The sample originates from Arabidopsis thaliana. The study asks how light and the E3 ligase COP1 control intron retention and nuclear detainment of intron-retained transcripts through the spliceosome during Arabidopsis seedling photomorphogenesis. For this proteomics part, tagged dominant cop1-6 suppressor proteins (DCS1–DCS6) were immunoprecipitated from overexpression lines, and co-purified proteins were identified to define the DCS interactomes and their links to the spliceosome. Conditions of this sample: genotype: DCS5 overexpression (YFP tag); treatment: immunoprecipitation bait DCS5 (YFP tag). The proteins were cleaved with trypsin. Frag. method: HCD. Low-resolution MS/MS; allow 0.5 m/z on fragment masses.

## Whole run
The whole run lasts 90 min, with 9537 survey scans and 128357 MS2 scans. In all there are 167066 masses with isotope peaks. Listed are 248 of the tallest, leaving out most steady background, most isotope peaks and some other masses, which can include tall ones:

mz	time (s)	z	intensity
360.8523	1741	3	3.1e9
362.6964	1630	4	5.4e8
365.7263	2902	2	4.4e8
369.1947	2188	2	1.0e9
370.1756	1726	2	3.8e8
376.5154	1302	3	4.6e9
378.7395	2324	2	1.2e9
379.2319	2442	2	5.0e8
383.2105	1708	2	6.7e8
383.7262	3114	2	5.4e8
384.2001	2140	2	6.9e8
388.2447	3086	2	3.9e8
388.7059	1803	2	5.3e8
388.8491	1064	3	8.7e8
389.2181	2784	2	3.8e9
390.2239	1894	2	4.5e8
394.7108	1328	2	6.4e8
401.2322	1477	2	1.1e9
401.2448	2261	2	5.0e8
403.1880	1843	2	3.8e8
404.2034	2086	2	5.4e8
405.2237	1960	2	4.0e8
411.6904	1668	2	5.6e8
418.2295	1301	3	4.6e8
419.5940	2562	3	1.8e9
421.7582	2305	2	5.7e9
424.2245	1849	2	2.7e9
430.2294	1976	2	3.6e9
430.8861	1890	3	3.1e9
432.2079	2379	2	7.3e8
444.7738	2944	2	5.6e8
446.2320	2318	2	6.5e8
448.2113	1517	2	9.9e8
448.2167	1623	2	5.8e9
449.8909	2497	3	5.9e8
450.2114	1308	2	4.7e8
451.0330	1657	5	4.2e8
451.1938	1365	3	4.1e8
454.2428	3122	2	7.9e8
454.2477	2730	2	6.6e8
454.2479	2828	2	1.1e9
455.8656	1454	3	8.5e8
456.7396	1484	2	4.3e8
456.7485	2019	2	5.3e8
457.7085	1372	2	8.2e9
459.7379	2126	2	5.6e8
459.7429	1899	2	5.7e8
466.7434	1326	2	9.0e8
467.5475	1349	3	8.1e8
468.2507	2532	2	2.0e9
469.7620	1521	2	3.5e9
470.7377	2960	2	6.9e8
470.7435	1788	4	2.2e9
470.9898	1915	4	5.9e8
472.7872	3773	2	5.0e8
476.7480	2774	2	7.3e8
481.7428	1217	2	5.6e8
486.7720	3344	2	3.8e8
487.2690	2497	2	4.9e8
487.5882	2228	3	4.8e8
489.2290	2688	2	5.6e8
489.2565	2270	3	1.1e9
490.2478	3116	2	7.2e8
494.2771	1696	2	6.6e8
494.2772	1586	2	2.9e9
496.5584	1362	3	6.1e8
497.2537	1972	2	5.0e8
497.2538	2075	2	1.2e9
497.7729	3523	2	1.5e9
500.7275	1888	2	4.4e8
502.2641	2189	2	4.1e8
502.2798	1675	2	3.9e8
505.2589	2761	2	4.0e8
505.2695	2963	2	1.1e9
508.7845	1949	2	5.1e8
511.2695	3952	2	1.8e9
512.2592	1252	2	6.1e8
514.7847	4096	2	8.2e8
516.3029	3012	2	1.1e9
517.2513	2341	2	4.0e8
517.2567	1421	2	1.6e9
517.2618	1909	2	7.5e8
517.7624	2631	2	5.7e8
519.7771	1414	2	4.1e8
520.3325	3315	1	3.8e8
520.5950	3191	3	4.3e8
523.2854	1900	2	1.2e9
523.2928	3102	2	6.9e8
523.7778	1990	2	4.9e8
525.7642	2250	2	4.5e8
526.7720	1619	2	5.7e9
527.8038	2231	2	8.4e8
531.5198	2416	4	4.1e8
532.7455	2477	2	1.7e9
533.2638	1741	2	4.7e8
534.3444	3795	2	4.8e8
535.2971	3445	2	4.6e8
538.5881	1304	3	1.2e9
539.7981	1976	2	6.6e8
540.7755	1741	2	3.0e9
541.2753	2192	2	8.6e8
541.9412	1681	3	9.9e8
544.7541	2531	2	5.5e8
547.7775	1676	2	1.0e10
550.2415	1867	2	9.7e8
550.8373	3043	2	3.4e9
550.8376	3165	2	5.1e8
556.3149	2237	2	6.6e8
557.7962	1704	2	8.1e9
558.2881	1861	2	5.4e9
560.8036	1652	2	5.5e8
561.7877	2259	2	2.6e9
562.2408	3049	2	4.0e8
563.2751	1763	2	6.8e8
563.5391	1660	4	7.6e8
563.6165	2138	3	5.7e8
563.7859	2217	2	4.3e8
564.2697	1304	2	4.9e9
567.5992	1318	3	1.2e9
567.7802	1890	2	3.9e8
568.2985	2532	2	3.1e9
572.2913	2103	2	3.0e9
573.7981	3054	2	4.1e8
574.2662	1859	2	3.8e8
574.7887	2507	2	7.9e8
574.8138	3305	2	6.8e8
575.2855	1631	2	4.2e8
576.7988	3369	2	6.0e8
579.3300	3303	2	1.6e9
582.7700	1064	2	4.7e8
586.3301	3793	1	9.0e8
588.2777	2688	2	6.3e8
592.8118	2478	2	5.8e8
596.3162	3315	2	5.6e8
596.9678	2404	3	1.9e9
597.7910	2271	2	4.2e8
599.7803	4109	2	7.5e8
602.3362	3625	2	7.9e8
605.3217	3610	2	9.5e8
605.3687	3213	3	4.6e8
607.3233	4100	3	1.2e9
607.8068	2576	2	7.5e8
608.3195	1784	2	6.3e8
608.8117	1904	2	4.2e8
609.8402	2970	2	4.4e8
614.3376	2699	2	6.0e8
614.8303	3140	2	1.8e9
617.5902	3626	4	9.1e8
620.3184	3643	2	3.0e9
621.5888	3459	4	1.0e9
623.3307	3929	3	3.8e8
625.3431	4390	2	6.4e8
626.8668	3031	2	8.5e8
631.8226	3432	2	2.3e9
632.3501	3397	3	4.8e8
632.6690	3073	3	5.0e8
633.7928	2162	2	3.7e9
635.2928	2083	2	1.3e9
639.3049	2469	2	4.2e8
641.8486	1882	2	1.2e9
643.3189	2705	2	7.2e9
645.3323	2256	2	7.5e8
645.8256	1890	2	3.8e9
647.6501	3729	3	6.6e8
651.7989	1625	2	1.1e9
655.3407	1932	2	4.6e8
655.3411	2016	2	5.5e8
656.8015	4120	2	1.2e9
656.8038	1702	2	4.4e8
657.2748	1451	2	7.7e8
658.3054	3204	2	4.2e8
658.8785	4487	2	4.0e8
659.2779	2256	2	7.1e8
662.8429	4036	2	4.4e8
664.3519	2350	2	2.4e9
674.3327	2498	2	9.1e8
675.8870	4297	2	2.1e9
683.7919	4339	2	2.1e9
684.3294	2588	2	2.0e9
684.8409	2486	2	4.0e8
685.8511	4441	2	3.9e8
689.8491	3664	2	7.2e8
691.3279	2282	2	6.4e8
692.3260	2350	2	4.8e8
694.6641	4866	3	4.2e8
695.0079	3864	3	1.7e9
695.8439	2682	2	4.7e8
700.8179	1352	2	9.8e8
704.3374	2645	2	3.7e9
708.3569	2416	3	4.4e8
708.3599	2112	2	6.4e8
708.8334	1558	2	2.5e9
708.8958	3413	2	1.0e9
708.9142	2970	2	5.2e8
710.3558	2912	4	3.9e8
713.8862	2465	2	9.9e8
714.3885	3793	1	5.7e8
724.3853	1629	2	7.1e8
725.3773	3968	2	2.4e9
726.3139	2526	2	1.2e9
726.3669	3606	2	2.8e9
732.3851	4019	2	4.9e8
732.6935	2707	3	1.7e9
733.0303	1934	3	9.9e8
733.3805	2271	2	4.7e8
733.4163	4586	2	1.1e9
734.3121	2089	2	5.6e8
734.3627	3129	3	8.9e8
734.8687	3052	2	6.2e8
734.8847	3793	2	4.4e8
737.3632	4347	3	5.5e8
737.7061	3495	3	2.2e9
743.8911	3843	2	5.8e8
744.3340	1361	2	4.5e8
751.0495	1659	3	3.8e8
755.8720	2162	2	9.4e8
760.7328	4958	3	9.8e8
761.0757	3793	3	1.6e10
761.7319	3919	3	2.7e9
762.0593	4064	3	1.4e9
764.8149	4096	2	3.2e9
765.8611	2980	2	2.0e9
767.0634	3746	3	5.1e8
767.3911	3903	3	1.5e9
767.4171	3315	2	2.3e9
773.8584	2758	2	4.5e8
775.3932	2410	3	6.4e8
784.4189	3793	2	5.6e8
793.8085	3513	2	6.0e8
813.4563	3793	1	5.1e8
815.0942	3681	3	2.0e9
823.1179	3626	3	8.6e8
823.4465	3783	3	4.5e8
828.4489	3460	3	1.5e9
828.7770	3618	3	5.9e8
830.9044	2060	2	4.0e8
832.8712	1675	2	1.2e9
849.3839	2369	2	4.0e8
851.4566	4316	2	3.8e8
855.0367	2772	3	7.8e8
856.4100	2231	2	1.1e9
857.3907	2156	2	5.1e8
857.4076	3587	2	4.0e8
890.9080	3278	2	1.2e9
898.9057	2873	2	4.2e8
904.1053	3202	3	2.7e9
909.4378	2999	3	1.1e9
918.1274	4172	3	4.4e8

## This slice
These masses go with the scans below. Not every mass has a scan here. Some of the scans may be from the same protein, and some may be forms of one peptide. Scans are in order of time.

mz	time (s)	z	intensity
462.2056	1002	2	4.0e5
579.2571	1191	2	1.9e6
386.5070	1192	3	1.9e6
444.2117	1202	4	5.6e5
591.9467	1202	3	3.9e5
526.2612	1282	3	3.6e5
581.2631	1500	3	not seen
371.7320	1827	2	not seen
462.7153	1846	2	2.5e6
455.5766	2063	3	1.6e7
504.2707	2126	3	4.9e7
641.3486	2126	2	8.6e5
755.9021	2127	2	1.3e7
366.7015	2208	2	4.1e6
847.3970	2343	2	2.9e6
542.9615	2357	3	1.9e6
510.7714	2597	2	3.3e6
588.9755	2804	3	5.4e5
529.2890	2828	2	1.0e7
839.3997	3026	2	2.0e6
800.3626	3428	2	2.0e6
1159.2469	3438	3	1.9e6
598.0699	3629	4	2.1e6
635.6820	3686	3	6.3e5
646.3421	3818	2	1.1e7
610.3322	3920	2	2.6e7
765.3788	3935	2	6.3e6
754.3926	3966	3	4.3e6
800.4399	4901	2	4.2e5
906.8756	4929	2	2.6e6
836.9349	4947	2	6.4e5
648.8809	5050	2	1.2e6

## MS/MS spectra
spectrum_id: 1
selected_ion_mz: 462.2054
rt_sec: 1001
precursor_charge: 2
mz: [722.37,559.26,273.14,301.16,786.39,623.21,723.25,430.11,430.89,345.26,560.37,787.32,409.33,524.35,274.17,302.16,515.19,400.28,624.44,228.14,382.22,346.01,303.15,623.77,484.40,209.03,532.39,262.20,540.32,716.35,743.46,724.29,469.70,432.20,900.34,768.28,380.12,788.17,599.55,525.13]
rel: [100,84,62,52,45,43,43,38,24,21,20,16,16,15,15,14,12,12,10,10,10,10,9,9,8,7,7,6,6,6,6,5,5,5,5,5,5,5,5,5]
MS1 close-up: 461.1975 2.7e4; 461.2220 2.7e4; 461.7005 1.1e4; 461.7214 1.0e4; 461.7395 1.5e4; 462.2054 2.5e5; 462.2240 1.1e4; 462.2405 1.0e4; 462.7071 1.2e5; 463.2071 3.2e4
Peptide candidates:
#1 HYVDM(+15.99)SR (99%)
Labelled peaks:
mz,ion
273.14,a2
301.16,b2
786.39,y6
623.21,y5
787.32,y6 iso1
409.33,y3
524.35,y4
515.19,b4
400.28,b3
382.22,b3-18
262.20,y2
768.28,y6-18

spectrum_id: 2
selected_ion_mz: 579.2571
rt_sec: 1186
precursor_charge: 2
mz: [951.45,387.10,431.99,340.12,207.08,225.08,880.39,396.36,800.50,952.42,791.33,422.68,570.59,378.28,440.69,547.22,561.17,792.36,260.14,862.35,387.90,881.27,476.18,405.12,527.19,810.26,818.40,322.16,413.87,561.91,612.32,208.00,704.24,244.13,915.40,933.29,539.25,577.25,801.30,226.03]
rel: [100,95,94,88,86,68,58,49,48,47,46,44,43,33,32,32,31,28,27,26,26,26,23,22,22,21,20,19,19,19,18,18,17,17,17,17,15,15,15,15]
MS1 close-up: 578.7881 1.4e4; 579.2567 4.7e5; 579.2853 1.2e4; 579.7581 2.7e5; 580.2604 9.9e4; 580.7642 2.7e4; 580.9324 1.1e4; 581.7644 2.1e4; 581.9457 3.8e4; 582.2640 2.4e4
Peptide candidates:
#1 SHDPPSTSAATS (99%)
Labelled peaks:
mz,ion
951.45,b10
340.12,b3
207.08,y2
225.08,b2
880.39,b9
952.42,b10 iso1
791.33,b8-18
570.59,parent-18(2+)
440.69,b9(2+)
792.36,b8-18 iso1
260.14,y3-18
862.35,b9-18
881.27,b9 iso1
476.18,b10(2+)
405.12,b8(2+)
818.40,y9
322.16,b3-18
704.24,b7-18
915.40,y10-18
933.29,y10 or b10-18

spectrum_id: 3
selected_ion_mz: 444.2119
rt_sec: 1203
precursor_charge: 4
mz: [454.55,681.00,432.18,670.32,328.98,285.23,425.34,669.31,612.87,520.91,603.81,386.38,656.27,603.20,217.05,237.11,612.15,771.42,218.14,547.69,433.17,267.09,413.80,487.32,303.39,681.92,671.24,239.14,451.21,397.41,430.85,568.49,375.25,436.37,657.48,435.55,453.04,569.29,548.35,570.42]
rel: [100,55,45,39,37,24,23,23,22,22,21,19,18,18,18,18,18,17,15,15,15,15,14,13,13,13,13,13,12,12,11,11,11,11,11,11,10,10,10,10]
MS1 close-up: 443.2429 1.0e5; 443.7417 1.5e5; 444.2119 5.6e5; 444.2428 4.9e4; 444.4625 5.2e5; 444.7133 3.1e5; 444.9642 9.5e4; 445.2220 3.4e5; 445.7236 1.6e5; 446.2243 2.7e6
Peptide candidates:
#1 NVTVHEGEHDSHGSIR (99%)
Labelled peaks:
mz,ion
454.55,y8(2+) or y12(3+)
681.00,y12(2+)
432.18,y4
328.98,y6(2+)
285.23,y5(2+)
656.27,y6
603.20,b11(2+) or y11-18(2+)
612.15,y11(2+)
771.42,y7
547.69,y10(2+)
433.17,y4 iso1
375.25,y3

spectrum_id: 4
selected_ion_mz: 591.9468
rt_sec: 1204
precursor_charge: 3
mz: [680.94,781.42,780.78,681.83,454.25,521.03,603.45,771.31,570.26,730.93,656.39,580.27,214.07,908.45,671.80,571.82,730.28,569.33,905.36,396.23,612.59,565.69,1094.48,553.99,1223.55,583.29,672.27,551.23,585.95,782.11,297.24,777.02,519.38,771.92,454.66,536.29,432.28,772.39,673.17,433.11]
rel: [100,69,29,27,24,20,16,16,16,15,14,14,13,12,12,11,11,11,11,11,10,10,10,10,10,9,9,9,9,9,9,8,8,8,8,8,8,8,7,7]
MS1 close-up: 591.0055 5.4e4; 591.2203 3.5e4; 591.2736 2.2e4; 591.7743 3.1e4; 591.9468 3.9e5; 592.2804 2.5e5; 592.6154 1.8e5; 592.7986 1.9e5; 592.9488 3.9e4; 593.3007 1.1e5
Same neutral mass as scan 3, in a different charge state and at about the same time. The peaks in common include that scan's y4, y6, y7, y11(2+) and y12(2+).
Peptide candidates:
#1 NVTVHEGEHDSHGSIR (99%)
Labelled peaks:
mz,ion
680.94,y12(2+)
780.78,y14(2+)
521.03,y14(3+)
603.45,b11(2+) or y11-18(2+)
771.31,y7
656.39,y6
214.07,b2
908.45,y8
671.80,b12(2+) or y12-18(2+)
730.28,y13(2+)
569.33,y5
396.23,b4-18
612.59,y11(2+)
1094.48,y10
553.99,y15(3+)
1223.55,y11
585.95,parent-18(3+)
297.24,b3-18
519.38,y9(2+)
771.92,y14-18(2+)
454.66,y8(2+) or y12(3+)
432.28,y4

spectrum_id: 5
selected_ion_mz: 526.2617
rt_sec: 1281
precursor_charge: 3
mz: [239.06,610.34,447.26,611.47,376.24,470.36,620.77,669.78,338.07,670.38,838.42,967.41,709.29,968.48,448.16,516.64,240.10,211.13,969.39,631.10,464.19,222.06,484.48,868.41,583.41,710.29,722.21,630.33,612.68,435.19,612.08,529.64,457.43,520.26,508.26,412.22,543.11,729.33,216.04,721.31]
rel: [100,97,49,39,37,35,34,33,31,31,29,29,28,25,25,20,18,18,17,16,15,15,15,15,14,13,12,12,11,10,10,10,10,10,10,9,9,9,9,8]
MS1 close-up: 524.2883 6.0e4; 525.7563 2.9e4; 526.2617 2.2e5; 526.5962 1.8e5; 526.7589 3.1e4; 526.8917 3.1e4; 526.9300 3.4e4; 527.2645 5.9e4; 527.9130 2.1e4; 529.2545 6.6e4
Peptide candidates:
#1 THVGSKEEVYAGGSR (99%)
Labelled peaks:
mz,ion
239.06,b2
610.34,y6 or b6
447.26,y5
376.24,y4
620.77,y12(2+) or b12-18(2+)
669.78,y13(2+)
338.07,b3
838.42,y8
967.41,y9 or b9
709.29,y7
211.13,a2
464.19,b5-18
484.48,b9(2+) or y9(2+)
868.41,b8
710.29,y7 iso1
435.19,b8(2+)
520.26,parent-18(3+)
729.33,y14-18(2+)
721.31,b7-18

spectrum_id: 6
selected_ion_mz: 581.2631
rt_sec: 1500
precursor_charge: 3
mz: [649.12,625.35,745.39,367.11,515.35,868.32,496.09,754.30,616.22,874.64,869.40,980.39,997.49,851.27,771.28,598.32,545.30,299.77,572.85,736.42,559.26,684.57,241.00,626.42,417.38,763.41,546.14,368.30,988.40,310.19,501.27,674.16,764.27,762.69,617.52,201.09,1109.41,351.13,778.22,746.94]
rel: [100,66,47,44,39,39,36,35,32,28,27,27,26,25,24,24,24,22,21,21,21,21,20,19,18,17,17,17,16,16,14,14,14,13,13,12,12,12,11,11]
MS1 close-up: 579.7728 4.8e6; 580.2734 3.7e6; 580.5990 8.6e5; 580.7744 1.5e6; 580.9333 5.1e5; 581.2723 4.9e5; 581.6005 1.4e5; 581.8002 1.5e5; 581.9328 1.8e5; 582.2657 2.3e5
Peptide candidates:
#1 SLKGETEENEEEGYK (99%)
Labelled peaks:
mz,ion
625.35,y5
745.39,b7
367.11,y3
515.35,b5
868.32,y7
496.09,y4
754.30,y6
616.22,b6
869.40,y7 iso1
980.39,y8-17
997.49,y8
771.28,y13(2+)
598.32,b6-18
559.26,b10(2+)
626.42,y5 iso1
988.40,b9
310.19,y2
201.09,b2
1109.41,y9-17

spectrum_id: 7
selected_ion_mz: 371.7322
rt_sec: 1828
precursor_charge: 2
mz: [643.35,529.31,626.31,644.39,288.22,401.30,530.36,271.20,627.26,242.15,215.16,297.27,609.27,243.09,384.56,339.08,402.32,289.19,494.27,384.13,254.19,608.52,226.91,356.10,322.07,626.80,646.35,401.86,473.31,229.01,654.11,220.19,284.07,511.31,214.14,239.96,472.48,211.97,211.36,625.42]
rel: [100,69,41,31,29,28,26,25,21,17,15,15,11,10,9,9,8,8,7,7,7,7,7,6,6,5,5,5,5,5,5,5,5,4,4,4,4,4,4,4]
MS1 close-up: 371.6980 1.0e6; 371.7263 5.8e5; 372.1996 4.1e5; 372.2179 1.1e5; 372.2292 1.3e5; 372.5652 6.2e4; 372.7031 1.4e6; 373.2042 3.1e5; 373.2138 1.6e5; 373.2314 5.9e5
Peptide candidates:
#1 VNGALLR (99%)
Labelled peaks:
mz,ion
643.35,y6
529.31,y5
644.39,y6 iso1
288.22,y2
401.30,y3
530.36,y5 iso1
271.20,b3
254.19,b3-17
511.31,y5-18
214.14,b2
472.48,y4
625.42,y6-18

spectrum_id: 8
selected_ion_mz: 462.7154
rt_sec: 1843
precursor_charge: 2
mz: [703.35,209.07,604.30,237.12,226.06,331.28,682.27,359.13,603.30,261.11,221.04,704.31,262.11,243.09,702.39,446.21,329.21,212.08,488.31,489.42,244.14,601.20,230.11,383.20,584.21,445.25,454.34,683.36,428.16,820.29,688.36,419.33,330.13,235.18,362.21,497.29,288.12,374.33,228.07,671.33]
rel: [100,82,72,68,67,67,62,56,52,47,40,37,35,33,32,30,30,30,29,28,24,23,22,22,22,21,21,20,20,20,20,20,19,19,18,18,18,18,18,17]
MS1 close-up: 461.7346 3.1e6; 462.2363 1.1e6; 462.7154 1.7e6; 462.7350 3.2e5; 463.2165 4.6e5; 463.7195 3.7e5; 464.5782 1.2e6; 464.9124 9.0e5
Peptide candidates:
#1 NKPGGFSSM (98%)
Labelled peaks:
mz,ion
237.12,y2
226.06,b2-17
682.27,y7
243.09,b2
601.20,b6
584.21,b6-17
683.36,y7 iso1
688.36,b7
671.33,b7-17

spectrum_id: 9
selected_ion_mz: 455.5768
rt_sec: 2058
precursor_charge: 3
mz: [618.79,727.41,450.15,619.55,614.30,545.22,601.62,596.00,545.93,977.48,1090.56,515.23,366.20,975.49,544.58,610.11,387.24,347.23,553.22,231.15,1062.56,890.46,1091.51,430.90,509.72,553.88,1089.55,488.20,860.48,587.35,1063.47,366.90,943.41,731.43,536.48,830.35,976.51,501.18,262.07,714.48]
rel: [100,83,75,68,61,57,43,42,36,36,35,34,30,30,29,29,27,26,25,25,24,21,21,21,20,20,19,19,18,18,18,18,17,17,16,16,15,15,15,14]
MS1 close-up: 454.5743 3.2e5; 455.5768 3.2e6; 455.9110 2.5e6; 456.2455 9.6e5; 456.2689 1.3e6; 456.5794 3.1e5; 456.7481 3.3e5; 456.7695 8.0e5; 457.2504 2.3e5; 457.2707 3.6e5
Peptide candidates:
#1 KFNDEIRDSLK (99%)
Labelled peaks:
mz,ion
618.79,y10(2+)
545.22,y9(2+)
366.20,y6(2+)
975.49,y8
610.11,b10(2+) or y10-18(2+)
347.23,y3
553.22,b9(2+)
430.90,y7(2+)
509.72,b8(2+)
1089.55,y9
488.20,y8(2+) or b4-17
860.48,y7
731.43,y6
536.48,y9-18(2+)
976.51,y8 iso1

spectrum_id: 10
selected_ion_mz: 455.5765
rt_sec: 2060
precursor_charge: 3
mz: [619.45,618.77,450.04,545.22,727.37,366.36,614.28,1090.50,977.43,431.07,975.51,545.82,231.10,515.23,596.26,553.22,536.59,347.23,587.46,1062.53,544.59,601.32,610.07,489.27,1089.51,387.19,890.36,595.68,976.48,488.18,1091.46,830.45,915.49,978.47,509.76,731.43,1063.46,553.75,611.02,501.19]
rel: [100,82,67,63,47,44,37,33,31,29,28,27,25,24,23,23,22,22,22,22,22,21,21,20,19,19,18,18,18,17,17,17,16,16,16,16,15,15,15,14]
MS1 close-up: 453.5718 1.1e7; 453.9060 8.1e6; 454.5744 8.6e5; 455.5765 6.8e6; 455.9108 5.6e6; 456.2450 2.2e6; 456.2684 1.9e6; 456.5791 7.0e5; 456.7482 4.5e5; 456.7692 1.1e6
Same precursor as scan 9 and at about the same time. The peaks in common include that scan's y3, y6, y6(2+), y7(2+), y8, y9, y9(2+) and y10(2+).
Peptide candidates:
#1 KFNDEIRDSLK (99%)
Labelled peaks:
mz,ion
618.77,y10(2+)
545.22,y9(2+)
366.36,y6(2+)
431.07,y7(2+)
975.51,y8
553.22,b9(2+)
347.23,y3
610.07,b10(2+) or y10-18(2+)
1089.51,y9
976.48,y8 iso1
488.18,y8(2+) or b4-17
509.76,b8(2+)
731.43,y6

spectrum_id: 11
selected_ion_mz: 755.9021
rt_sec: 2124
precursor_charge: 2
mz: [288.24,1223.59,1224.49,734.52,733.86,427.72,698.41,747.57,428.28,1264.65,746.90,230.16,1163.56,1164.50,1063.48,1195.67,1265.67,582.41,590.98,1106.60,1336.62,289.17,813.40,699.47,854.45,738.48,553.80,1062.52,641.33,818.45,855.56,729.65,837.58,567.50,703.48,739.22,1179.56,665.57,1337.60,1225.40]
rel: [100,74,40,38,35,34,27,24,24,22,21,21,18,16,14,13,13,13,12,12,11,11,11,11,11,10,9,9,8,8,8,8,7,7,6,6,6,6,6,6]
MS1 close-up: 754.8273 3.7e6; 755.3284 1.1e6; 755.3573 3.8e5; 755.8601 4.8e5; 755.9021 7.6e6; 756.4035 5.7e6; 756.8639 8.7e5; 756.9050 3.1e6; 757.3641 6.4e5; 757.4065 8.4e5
Peptide candidates:
#1 TQTGPGDRPLAEIR (90%)
Labelled peaks:
mz,ion
288.24,y2
1223.59,b12
1224.49,b12 iso1
427.72,y7(2+)
698.41,y6
1264.65,y12-17
746.90,parent-18(2+)
230.16,b2
1163.56,y11-17
1164.50,y11-17 iso1
1265.67,y12-17 iso1
590.98,y11(2+)
1106.60,y10-17
1336.62,b13
813.40,b8
699.47,y6 iso1
854.45,y7
641.33,y12(2+)
837.58,y7-17
1337.60,b13 iso1

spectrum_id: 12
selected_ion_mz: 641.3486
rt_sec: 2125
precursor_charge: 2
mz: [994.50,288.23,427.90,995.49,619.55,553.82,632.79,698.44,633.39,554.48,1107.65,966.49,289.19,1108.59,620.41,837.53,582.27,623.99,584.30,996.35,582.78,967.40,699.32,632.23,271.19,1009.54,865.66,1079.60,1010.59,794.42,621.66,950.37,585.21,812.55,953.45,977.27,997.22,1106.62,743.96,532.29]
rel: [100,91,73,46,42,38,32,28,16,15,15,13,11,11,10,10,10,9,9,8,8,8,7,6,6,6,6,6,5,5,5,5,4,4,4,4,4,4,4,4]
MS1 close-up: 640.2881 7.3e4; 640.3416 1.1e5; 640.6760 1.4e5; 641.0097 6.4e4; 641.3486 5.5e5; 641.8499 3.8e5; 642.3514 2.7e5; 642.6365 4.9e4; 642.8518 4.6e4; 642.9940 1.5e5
Against scan 11, the neutral mass is about 229.11 Da lighter. The two peak together, so the shorter may have broken off the longer in the ion source. The peaks in common include that scan's y2, y6 and y7(2+). Moved by the same mass: that scan's b8 to 584.30 (b6 here), b12 to 994.50 (b10 here), b13 to 1107.65 (b11 here).
Peptide candidates:
#1 TGPGDRPLAEIR (99%)
Labelled peaks:
mz,ion
994.50,b10
288.23,y2
427.90,y7(2+)
995.49,b10 iso1
632.79,parent-18(2+)
698.44,y6
554.48,b11(2+)
1107.65,b11
966.49,a10
1108.59,b11 iso1
837.53,y7-17
584.30,b6
699.32,y6 iso1
271.19,y2-17
1009.54,y9-17
865.66,b9
1079.60,a11
794.42,b8
585.21,b6 iso1
1106.62,y10-17

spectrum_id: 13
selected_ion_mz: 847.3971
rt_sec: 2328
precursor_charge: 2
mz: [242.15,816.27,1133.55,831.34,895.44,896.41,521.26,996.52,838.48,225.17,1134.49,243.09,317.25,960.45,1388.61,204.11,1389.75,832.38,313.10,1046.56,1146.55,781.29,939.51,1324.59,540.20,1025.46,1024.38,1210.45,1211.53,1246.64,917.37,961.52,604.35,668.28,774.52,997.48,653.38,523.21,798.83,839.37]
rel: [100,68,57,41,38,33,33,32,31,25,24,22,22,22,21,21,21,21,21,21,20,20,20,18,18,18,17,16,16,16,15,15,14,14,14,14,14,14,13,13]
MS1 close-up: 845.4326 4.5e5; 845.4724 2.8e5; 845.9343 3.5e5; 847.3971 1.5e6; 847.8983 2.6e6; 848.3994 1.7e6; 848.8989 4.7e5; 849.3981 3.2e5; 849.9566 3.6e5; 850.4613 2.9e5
Peptide candidates:
#1 LQAGNGEEGGLM(+15.99)GM(+15.99)LGK (99%)
Labelled peaks:
mz,ion
242.15,b2
895.44,y9
521.26,y5
225.17,b2-17
317.25,y3
204.11,y2
313.10,b3
781.29,y7 or b8-18
1324.59,y13
1024.38,y10
1210.45,y12
668.28,y6
653.38,b7-17
523.21,b6-18

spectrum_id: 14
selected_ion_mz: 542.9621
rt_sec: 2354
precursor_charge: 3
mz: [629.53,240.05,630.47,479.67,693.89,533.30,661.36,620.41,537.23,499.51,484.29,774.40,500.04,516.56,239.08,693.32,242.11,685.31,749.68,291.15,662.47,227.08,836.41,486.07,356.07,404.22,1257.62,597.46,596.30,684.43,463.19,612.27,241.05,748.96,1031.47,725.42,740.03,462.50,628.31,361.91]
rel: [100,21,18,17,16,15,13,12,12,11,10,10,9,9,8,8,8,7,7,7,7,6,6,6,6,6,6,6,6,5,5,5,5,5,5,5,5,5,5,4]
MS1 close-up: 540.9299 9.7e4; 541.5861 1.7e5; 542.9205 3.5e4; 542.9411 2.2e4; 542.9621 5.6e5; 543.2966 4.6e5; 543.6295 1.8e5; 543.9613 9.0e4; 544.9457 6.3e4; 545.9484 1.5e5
Peptide candidates:
#1 (+42.01)-AQKPEEQLKELGSK (99%)
Labelled peaks:
mz,ion
629.53,y11(2+)
533.30,y5
661.36,y6
620.41,y11-18(2+)
537.23,parent-18(3+)
774.40,y7
516.56,y9(2+)
693.32,y12(2+)
242.11,b2
291.15,y3
662.47,y6 iso1
836.41,b7-17
404.22,y4
1257.62,y11
596.30,b5
684.43,y12-18(2+)
612.27,b10(2+)
1031.47,y9
725.42,b6

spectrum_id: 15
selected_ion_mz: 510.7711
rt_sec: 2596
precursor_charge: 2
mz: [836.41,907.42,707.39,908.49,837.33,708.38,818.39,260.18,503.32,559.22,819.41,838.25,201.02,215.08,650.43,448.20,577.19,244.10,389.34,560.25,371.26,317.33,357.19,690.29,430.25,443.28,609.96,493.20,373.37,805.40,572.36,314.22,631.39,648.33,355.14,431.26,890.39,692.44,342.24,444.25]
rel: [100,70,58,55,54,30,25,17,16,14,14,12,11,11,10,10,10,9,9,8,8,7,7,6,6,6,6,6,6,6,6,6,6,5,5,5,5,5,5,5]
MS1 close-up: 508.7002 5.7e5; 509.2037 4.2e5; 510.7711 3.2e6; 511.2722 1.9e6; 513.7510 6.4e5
Peptide candidates:
#1 LAEGFNELK (99%)
Labelled peaks:
mz,ion
836.41,y7
907.42,y8
707.39,y6
837.33,y7 iso1
708.38,y6 iso1
818.39,y7-18
260.18,y2
503.32,y4
650.43,y5
389.34,y3
690.29,y6-17
314.22,b3
890.39,y8-17

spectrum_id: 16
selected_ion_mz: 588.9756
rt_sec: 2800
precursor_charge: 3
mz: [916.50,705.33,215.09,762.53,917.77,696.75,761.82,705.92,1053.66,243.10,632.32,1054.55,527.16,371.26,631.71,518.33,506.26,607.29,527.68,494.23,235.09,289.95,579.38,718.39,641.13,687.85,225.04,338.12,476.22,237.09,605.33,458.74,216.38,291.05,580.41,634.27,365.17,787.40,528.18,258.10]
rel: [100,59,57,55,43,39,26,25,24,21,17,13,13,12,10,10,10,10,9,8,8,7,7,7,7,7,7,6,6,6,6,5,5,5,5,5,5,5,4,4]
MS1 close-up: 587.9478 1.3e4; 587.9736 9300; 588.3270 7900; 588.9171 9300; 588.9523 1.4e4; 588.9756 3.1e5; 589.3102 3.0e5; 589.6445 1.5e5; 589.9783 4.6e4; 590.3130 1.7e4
Peptide candidates:
#1 EIIEQVHPTLVSEDR (99%)
Labelled peaks:
mz,ion
916.50,y8
705.33,y12(2+)
215.09,a2
761.82,y13(2+)
1053.66,y9
243.10,b2
632.32,y11-17(2+) or y11-18(2+)
1054.55,y9 iso1
527.16,y9(2+)
518.33,y9-18(2+)
506.26,y4
718.39,y6
641.13,y11(2+)
605.33,y5
458.74,y8(2+)

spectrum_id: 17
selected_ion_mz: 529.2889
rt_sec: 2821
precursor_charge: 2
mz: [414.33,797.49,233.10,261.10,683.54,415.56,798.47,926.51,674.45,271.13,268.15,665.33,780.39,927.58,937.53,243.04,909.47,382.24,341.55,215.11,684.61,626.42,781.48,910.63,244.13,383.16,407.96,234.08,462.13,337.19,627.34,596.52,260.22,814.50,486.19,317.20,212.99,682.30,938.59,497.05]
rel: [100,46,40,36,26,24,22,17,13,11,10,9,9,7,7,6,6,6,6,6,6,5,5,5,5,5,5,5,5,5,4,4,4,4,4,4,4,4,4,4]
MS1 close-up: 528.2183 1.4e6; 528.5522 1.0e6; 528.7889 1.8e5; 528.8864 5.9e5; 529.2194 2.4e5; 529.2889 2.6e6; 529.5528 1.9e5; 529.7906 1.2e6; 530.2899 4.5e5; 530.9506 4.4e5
Peptide candidates:
#1 MENGVIPGIK (99%)
Labelled peaks:
mz,ion
414.33,y4
797.49,y8
233.10,a2
261.10,b2
683.54,y7
926.51,y9
780.39,b8-18
927.58,y9 iso1
243.04,b2-18
909.47,y9-17
684.61,y7 iso1
626.42,y6
260.22,y2
317.20,y3

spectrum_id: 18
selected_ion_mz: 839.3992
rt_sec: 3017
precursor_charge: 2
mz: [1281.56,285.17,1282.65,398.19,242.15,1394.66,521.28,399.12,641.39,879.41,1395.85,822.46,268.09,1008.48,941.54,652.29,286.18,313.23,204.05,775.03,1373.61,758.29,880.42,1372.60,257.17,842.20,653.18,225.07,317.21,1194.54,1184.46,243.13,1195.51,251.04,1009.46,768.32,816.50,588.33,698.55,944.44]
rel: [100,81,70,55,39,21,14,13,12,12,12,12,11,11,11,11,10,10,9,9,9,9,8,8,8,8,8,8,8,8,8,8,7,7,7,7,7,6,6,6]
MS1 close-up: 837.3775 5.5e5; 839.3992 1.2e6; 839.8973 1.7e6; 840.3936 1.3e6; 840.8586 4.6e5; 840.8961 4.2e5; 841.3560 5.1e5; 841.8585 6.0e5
Relative to scan 13, the neutral mass is about 16.00 Da lighter. Shared peaks include scan 13's b2, b3, y2, y3 and y5. Shifted by that mass: that scan's y9 to 879.41, y10 to 1008.48, y12 to 1194.54.
Peptide candidates:
#1 LQAGNGEEGGLMGM(+15.99)LGK (98%)
Labelled peaks:
mz,ion
285.17,a3
242.15,b2
521.28,y5
879.41,y9
822.46,y8
1008.48,y10
652.29,y6 or b7-18
313.23,b3
204.05,y2
880.42,y9 iso1
225.07,b2-17
317.21,y3
1194.54,y12
1195.51,y12 iso1

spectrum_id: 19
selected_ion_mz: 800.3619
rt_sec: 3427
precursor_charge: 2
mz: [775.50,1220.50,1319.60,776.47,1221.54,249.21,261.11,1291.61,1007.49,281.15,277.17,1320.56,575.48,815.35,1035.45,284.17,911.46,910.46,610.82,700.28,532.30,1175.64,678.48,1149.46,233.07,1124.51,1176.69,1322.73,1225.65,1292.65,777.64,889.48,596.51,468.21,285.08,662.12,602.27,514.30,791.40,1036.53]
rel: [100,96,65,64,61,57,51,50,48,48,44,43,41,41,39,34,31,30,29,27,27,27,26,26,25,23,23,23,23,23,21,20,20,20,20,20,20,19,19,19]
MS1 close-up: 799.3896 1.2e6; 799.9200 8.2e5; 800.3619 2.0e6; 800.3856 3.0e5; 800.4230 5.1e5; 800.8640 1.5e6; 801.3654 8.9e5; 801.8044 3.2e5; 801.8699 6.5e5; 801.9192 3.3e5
Peptide candidates:
#1 GRNDAWDGYGGAVVY (99%)
Labelled peaks:
mz,ion
1220.50,b12
1319.60,b13
1221.54,b12 iso1
281.15,y2
1320.56,b13 iso1
575.48,b11(2+)
815.35,b7
1035.45,b9
610.82,b12(2+)
700.28,b6
1149.46,b11
514.30,b5
791.40,parent-18(2+)
1036.53,b9 iso1

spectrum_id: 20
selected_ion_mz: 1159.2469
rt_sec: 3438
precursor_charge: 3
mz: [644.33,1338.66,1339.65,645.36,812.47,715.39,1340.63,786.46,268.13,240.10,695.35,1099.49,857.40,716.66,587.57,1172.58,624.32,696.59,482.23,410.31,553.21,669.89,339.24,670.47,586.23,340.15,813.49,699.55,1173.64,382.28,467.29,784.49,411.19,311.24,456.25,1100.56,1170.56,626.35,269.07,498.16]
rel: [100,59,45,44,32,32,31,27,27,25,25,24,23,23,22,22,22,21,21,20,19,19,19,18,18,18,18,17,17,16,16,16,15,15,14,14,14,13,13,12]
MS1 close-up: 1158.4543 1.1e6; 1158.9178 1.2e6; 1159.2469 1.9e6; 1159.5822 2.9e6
Peptide candidates:
#1 RNVTDLIM(+15.99)N(+0.98)VGAGGGGGAPVAAAAPAAGGGAAAAPAAEEK (55%)
#2 RNVTDLIM(+15.99)NVGAGGGGGAPVAAAAPAAGGGAAAAPAAEEK at M+1 (5%)
#3 RN(+0.98)VTDLIM(+15.99)NVGAGGGGGAPVAAAAPAAGGGAAAAPAAEEK (5%)
Labelled peaks for the leading candidate:
mz,ion
644.33,y6
1338.66,y16
1339.65,y16 iso1
645.36,y6 iso1
812.47,b7
715.39,y7
786.46,y8
1099.49,y13
857.40,y9
587.57,b10(2+)
669.89,y16(2+)
586.23,b5
813.49,b7 iso1
784.49,a7
1100.56,y13 iso1
1170.56,y14
626.35,y6-18

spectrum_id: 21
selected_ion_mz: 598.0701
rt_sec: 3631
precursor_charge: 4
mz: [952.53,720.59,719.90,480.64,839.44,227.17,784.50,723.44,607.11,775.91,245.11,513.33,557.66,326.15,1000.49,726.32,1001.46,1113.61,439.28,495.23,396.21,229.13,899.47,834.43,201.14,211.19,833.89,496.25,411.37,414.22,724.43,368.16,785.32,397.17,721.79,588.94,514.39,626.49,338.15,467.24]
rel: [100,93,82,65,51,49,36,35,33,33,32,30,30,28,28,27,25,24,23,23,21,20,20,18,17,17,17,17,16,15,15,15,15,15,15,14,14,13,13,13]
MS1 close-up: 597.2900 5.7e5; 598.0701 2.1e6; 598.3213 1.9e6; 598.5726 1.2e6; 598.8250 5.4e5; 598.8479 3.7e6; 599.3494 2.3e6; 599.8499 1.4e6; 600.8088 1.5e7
Peptide candidates:
#1 ENGLVPIVEPEVLTDGSHDIKK (90%)
Labelled peaks:
mz,ion
719.90,y13(2+)
480.64,y13(3+)
784.50,y7
723.44,b7
607.11,y11(2+)
513.33,b5
1000.49,y9
1113.61,y10
495.23,b5-18
396.21,b4-18
899.47,y8
834.43,y15(2+)
414.22,b4
724.43,b7 iso1
785.32,y7 iso1
514.39,b5 iso1
626.49,y17(3+)

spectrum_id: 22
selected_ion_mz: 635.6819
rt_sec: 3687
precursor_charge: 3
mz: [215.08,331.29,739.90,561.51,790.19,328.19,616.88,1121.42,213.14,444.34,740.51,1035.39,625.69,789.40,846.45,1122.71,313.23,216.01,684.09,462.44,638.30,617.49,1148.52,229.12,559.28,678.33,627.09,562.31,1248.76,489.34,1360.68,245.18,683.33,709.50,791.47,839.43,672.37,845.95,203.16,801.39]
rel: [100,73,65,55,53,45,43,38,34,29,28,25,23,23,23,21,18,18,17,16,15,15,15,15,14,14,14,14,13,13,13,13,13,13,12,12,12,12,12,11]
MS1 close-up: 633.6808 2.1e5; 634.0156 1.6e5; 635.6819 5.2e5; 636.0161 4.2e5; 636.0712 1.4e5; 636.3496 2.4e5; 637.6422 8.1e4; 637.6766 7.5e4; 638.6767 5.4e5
Peptide candidates:
#1 TLLVLDEPTNHLDIPSK (99%)
Labelled peaks:
mz,ion
215.08,b2
331.29,y3
739.90,y13(2+)
561.51,y10(2+)
328.19,b3
1121.42,y10
444.34,y4
625.69,y11(2+)
789.40,y14(2+)
846.45,y15(2+)
313.23,y3-18
462.44,y8(2+)
617.49,b11(2+)
559.28,y5
683.33,y12(2+)
791.47,y7-18
672.37,y6

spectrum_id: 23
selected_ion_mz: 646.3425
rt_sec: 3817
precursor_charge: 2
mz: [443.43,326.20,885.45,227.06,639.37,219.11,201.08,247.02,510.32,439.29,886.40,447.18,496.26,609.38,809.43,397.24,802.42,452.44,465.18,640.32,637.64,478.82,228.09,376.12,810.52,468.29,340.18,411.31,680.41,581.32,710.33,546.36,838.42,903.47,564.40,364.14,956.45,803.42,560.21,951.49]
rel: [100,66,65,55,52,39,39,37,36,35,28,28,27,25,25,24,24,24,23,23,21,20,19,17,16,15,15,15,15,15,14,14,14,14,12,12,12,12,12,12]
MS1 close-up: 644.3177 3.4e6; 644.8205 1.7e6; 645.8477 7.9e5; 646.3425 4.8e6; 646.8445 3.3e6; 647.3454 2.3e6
Peptide candidates:
#1 VAPEVIAEYTVT (99%)
Labelled peaks:
mz,ion
219.11,y2
201.08,y2-18
496.26,b5
609.38,b6
809.43,b8
397.24,b4
465.18,y4-18
810.52,b8 iso1
468.29,a5
680.41,b7
581.32,a6

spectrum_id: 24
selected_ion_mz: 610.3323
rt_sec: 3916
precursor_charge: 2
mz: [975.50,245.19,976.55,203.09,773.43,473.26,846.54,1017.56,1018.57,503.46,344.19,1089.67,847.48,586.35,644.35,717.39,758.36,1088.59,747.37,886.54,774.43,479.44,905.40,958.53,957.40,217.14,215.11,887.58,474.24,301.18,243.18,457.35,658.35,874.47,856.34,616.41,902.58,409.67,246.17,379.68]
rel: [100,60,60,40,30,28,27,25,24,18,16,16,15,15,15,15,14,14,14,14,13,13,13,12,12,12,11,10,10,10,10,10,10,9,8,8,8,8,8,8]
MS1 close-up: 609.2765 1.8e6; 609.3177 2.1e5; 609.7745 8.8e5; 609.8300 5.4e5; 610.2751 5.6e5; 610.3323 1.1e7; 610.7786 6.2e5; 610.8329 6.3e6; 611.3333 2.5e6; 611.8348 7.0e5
Peptide candidates:
#1 TTDGKPFVELL (99%)
Labelled peaks:
mz,ion
975.50,b9
245.19,y2
976.55,b9 iso1
203.09,b2
473.26,y4
846.54,b8
1017.56,y9
847.48,b8 iso1
717.39,y6
1088.59,b10
747.37,b7
958.53,b9-17
957.40,b9-18
474.24,y4 iso1
902.58,y8

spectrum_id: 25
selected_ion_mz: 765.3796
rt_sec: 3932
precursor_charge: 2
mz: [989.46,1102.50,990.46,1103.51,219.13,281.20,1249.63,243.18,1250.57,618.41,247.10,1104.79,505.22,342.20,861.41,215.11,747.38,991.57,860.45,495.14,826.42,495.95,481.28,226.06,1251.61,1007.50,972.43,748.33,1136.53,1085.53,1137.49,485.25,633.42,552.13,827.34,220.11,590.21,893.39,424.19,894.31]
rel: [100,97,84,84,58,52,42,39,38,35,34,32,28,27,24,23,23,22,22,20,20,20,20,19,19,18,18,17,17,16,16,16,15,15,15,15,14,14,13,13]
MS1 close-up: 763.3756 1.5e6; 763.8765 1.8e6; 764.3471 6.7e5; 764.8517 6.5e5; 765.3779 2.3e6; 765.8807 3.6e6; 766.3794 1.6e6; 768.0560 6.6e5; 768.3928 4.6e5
Peptide candidates:
#1 IENKPEDYIFVY (99%)
Labelled peaks:
mz,ion
989.46,b8
1102.50,b9
1103.51,b9 iso1
281.20,y2
1249.63,b10
243.18,b2
1250.57,b10 iso1
215.11,a2
826.42,b7
972.43,b8-17
1085.53,b9-17
485.25,b4

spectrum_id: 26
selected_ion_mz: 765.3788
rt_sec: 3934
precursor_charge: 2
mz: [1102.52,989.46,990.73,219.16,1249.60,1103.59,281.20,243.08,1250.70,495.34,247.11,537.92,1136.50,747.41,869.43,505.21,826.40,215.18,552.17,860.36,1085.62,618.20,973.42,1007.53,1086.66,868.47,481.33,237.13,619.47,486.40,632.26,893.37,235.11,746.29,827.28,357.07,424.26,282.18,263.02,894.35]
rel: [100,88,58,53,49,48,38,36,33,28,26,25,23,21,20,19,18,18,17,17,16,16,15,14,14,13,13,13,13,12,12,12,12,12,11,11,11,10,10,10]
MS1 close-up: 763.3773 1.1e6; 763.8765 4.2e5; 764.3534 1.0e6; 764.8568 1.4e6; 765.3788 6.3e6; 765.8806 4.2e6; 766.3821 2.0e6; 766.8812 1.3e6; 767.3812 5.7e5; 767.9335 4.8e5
Same precursor as scan 25 and at about the same time. Recurring here: that scan's b2, b7, b8, b9, b10 and y2.
Peptide candidates:
#1 IENKPEDYIFVY (99%)
Labelled peaks:
mz,ion
1102.52,b9
989.46,b8
1249.60,b10
1103.59,b9 iso1
281.20,y2
243.08,b2
1250.70,b10 iso1
495.34,b8(2+)
826.40,b7
215.18,a2
827.28,b7 iso1
357.07,b3

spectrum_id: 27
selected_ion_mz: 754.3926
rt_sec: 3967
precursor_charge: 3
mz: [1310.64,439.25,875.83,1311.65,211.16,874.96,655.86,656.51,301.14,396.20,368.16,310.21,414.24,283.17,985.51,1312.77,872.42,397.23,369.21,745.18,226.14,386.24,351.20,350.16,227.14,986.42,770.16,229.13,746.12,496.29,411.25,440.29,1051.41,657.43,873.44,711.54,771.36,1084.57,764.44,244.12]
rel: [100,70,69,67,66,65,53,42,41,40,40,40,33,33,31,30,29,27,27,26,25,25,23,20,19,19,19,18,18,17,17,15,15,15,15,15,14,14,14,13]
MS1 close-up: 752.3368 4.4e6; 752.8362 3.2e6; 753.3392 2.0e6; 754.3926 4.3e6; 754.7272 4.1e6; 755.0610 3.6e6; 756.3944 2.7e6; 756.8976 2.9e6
Relative to scan 21, the neutral mass is about 128.10 Da lighter. Recurring here: that scan's b4. Shifted by that mass, divided by the ion's charge: that scan's y8 to 771.36 (y7 here), y9 to 872.42 (y8 here), y10 to 985.51 (y9 here), y13(2+) to 655.86 (y12(2+) here), y15(2+) to 770.16 (y14(2+) here).
Peptide candidates:
#1 ENGLVPIVEPEVLTDGSHDIK (99%)
Labelled peaks:
mz,ion
1310.64,y12
875.83,b17(2+)
1311.65,y12 iso1
874.96,y16(2+)
655.86,y12(2+)
301.14,b3
396.20,b4-18
414.24,b4
283.17,b3-18
985.51,y9
872.42,y8
226.14,b2-18
386.24,a4 or y7(2+)
986.42,y9 iso1
770.16,y14(2+)
496.29,b5-17
873.44,y8 iso1
711.54,y13-18(2+) or y20(3+)
771.36,y7
1084.57,y10
244.12,b2

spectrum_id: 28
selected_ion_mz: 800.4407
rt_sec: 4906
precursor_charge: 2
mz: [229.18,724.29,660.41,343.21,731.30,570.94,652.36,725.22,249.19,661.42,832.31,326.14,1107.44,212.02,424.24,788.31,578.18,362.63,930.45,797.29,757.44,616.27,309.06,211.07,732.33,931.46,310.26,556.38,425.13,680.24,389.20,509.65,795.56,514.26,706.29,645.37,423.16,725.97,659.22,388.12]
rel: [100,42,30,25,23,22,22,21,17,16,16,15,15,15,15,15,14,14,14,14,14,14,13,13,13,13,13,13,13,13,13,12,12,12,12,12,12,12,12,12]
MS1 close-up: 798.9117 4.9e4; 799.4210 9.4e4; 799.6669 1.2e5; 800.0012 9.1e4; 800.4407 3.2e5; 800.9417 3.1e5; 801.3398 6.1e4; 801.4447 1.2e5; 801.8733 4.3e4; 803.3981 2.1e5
Peptide candidates:
#1 TFASGNTLGVPLVNPL (90%)
Labelled peaks:
mz,ion
229.18,y2
343.21,y3
652.36,y6
249.19,b2
832.31,b9-17
326.14,y3-17
424.24,y4-18
578.18,b6
930.45,b10-18
211.07,y2-18
389.20,b4-18

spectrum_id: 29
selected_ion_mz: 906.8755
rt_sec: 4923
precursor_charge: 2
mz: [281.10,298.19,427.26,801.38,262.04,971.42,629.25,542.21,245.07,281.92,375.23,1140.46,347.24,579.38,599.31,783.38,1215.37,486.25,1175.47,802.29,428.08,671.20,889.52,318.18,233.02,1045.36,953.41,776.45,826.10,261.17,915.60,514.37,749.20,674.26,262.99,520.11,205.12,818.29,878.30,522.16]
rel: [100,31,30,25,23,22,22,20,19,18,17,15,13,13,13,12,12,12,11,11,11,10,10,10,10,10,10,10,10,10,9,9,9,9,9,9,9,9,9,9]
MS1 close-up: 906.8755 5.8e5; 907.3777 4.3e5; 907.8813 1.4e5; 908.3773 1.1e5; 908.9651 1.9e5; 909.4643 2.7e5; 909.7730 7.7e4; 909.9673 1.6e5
Peptide candidates:
#1 DEPAEESDGDLGFGLFD (90%)
Labelled peaks:
mz,ion
281.10,y2
542.21,b5
245.07,b2
1140.46,b11-18
1215.37,b12
671.20,b6
1045.36,b10

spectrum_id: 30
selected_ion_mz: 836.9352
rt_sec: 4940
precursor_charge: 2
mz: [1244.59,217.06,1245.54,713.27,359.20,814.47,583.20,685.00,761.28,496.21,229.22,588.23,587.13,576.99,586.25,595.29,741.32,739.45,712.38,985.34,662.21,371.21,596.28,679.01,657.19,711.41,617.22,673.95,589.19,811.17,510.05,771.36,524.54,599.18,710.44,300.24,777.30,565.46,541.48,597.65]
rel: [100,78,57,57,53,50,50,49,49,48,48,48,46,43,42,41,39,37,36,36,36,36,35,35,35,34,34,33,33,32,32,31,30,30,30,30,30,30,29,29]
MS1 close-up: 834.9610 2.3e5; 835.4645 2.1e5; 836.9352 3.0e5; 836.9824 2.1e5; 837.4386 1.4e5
Peptide candidates:
#1 ALADLVESADSGDVLVV (90%)
Labelled peaks:
mz,ion
1244.59,b13
217.06,y2
1245.54,b13 iso1
583.20,b6
712.38,b7
985.34,b10
371.21,b4
565.46,b6-18

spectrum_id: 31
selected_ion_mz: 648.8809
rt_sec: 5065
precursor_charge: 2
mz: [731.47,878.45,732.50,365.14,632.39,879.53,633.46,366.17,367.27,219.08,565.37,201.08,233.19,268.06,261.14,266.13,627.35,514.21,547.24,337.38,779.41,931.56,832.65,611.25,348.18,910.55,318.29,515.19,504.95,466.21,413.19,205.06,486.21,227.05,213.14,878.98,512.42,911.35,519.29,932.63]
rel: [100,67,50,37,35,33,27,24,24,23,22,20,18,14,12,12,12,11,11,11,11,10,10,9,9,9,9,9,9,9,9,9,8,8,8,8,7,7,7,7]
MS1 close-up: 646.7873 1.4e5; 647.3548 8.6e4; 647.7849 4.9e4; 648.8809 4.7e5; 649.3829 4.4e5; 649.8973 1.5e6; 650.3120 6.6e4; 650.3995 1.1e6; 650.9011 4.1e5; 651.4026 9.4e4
Peptide candidates:
#1 TVPPAVPGIVFLS (99%)
Labelled peaks:
mz,ion
366.17,y3
219.08,y2
565.37,b6
201.08,b2
547.24,b6-18
931.56,b10
348.18,y3-18
466.21,b5
932.63,b10 iso1

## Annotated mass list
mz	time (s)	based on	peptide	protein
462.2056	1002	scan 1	HYVDM(+15.99)SR	At5g05010
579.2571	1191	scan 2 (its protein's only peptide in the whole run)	SHDPPSTSAATS	RAD52-2 (rests on one peptide)
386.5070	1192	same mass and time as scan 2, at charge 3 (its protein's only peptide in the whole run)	SHDPPSTSAATS	RAD52-2 (rests on one peptide)
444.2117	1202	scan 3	NVTVHEGEHDSHGSIR	Bet v I/Major latex protein domain-containing protein (A0A178V4S8)
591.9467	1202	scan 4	NVTVHEGEHDSHGSIR	Bet v I/Major latex protein domain-containing protein (A0A178V4S8)
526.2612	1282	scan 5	THVGSKEEVYAGGSR	AMC4
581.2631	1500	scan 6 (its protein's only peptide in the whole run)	SLKGETEENEEEGYK	MO2 (rests on one peptide)
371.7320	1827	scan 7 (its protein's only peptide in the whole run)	VNGALLR	RPA3A (or a close relative) (rests on one peptide)
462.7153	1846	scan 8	NKPGGFSSM	At5g05010
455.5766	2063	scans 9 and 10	KFNDEIRDSLK	CYP18-1
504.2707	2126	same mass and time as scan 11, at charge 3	TQTGPGDRPLAEIR	CYP18-1
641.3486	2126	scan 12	TGPGDRPLAEIR	CYP18-1
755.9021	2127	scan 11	TQTGPGDRPLAEIR	CYP18-1
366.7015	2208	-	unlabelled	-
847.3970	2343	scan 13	LQAGNGEEGGLM(+15.99)GM(+15.99)LGK	AMC4
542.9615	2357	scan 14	(+42.01)-AQKPEEQLKELGSK	PDS5A
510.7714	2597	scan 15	LAEGFNELK	VDE1
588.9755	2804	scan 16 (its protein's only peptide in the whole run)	EIIEQVHPTLVSEDR	PAP/OAS1 substrate-binding domain superfamily (A0A654FEX3) (rests on one peptide)
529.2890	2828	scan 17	MENGVIPGIK	FBA5 (or a close relative)
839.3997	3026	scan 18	LQAGNGEEGGLMGM(+15.99)LGK	AMC4
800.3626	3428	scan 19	GRNDAWDGYGGAVVY	VDE1
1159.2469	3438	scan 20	RNVTDLIM(+15.99)N(+0.98)VGAGGGGGAPVAAAAPAAGGGAAAAPAAEEK (uncertain)	RPP1A, if the peptide is right
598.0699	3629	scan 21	ENGLVPIVEPEVLTDGSHDIKK	FBA5
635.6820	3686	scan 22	TLLVLDEPTNHLDIPSK	ABCF5 (or a close relative)
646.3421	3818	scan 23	VAPEVIAEYTVT	FBA5
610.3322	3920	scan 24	TTDGKPFVELL	FBA5
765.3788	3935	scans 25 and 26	IENKPEDYIFVY	VDE1
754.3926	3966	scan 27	ENGLVPIVEPEVLTDGSHDIK	FBA5
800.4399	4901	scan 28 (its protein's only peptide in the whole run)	TFASGNTLGVPLVNPL	LCAT1 (rests on one peptide)
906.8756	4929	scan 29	DEPAEESDGDLGFGLFD	RPP1A (or a close relative)
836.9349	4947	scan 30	ALADLVESADSGDVLVV	AMC4
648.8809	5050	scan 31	TVPPAVPGIVFLS	FBA5

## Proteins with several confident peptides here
- Scans 1 and 8: 2 peptides of Coatomer subunit delta (At5g05010, Q93Y22). These scans cover residues 20-26 and 174-182 of its 527 residues.
- Scans 5, 13, 18 and 30: 3 peptides of Metacaspase-4 (AMC4, O64517). These scans cover residues 65-81, 277-293 and 315-329 of its 418 residues.
- Scans 9, 10, 11 and 12: 3 peptides of Peptidyl-prolyl cis-trans isomerase CYP18-1 (CYP18-1, Q9LPC7). These scans cover residues 70-80 and 134-147 of its 160 residues.
- Scans 15, 19, 25 and 26: 3 peptides of Violaxanthin de-epoxidase, chloroplastic (VDE1, Q39249). These scans cover residues 299-310, 313-327 and 412-420 of its 462 residues.
- Scans 17, 21, 23, 24, 27 and 31: 6 peptides of Fructose-bisphosphate aldolase 5, cytosolic (FBA5, O65581). These scans cover residues 83-103, 175-196, 238-249 and 254-266 of its 358 residues. 1 of the peptides could also come from a close relative.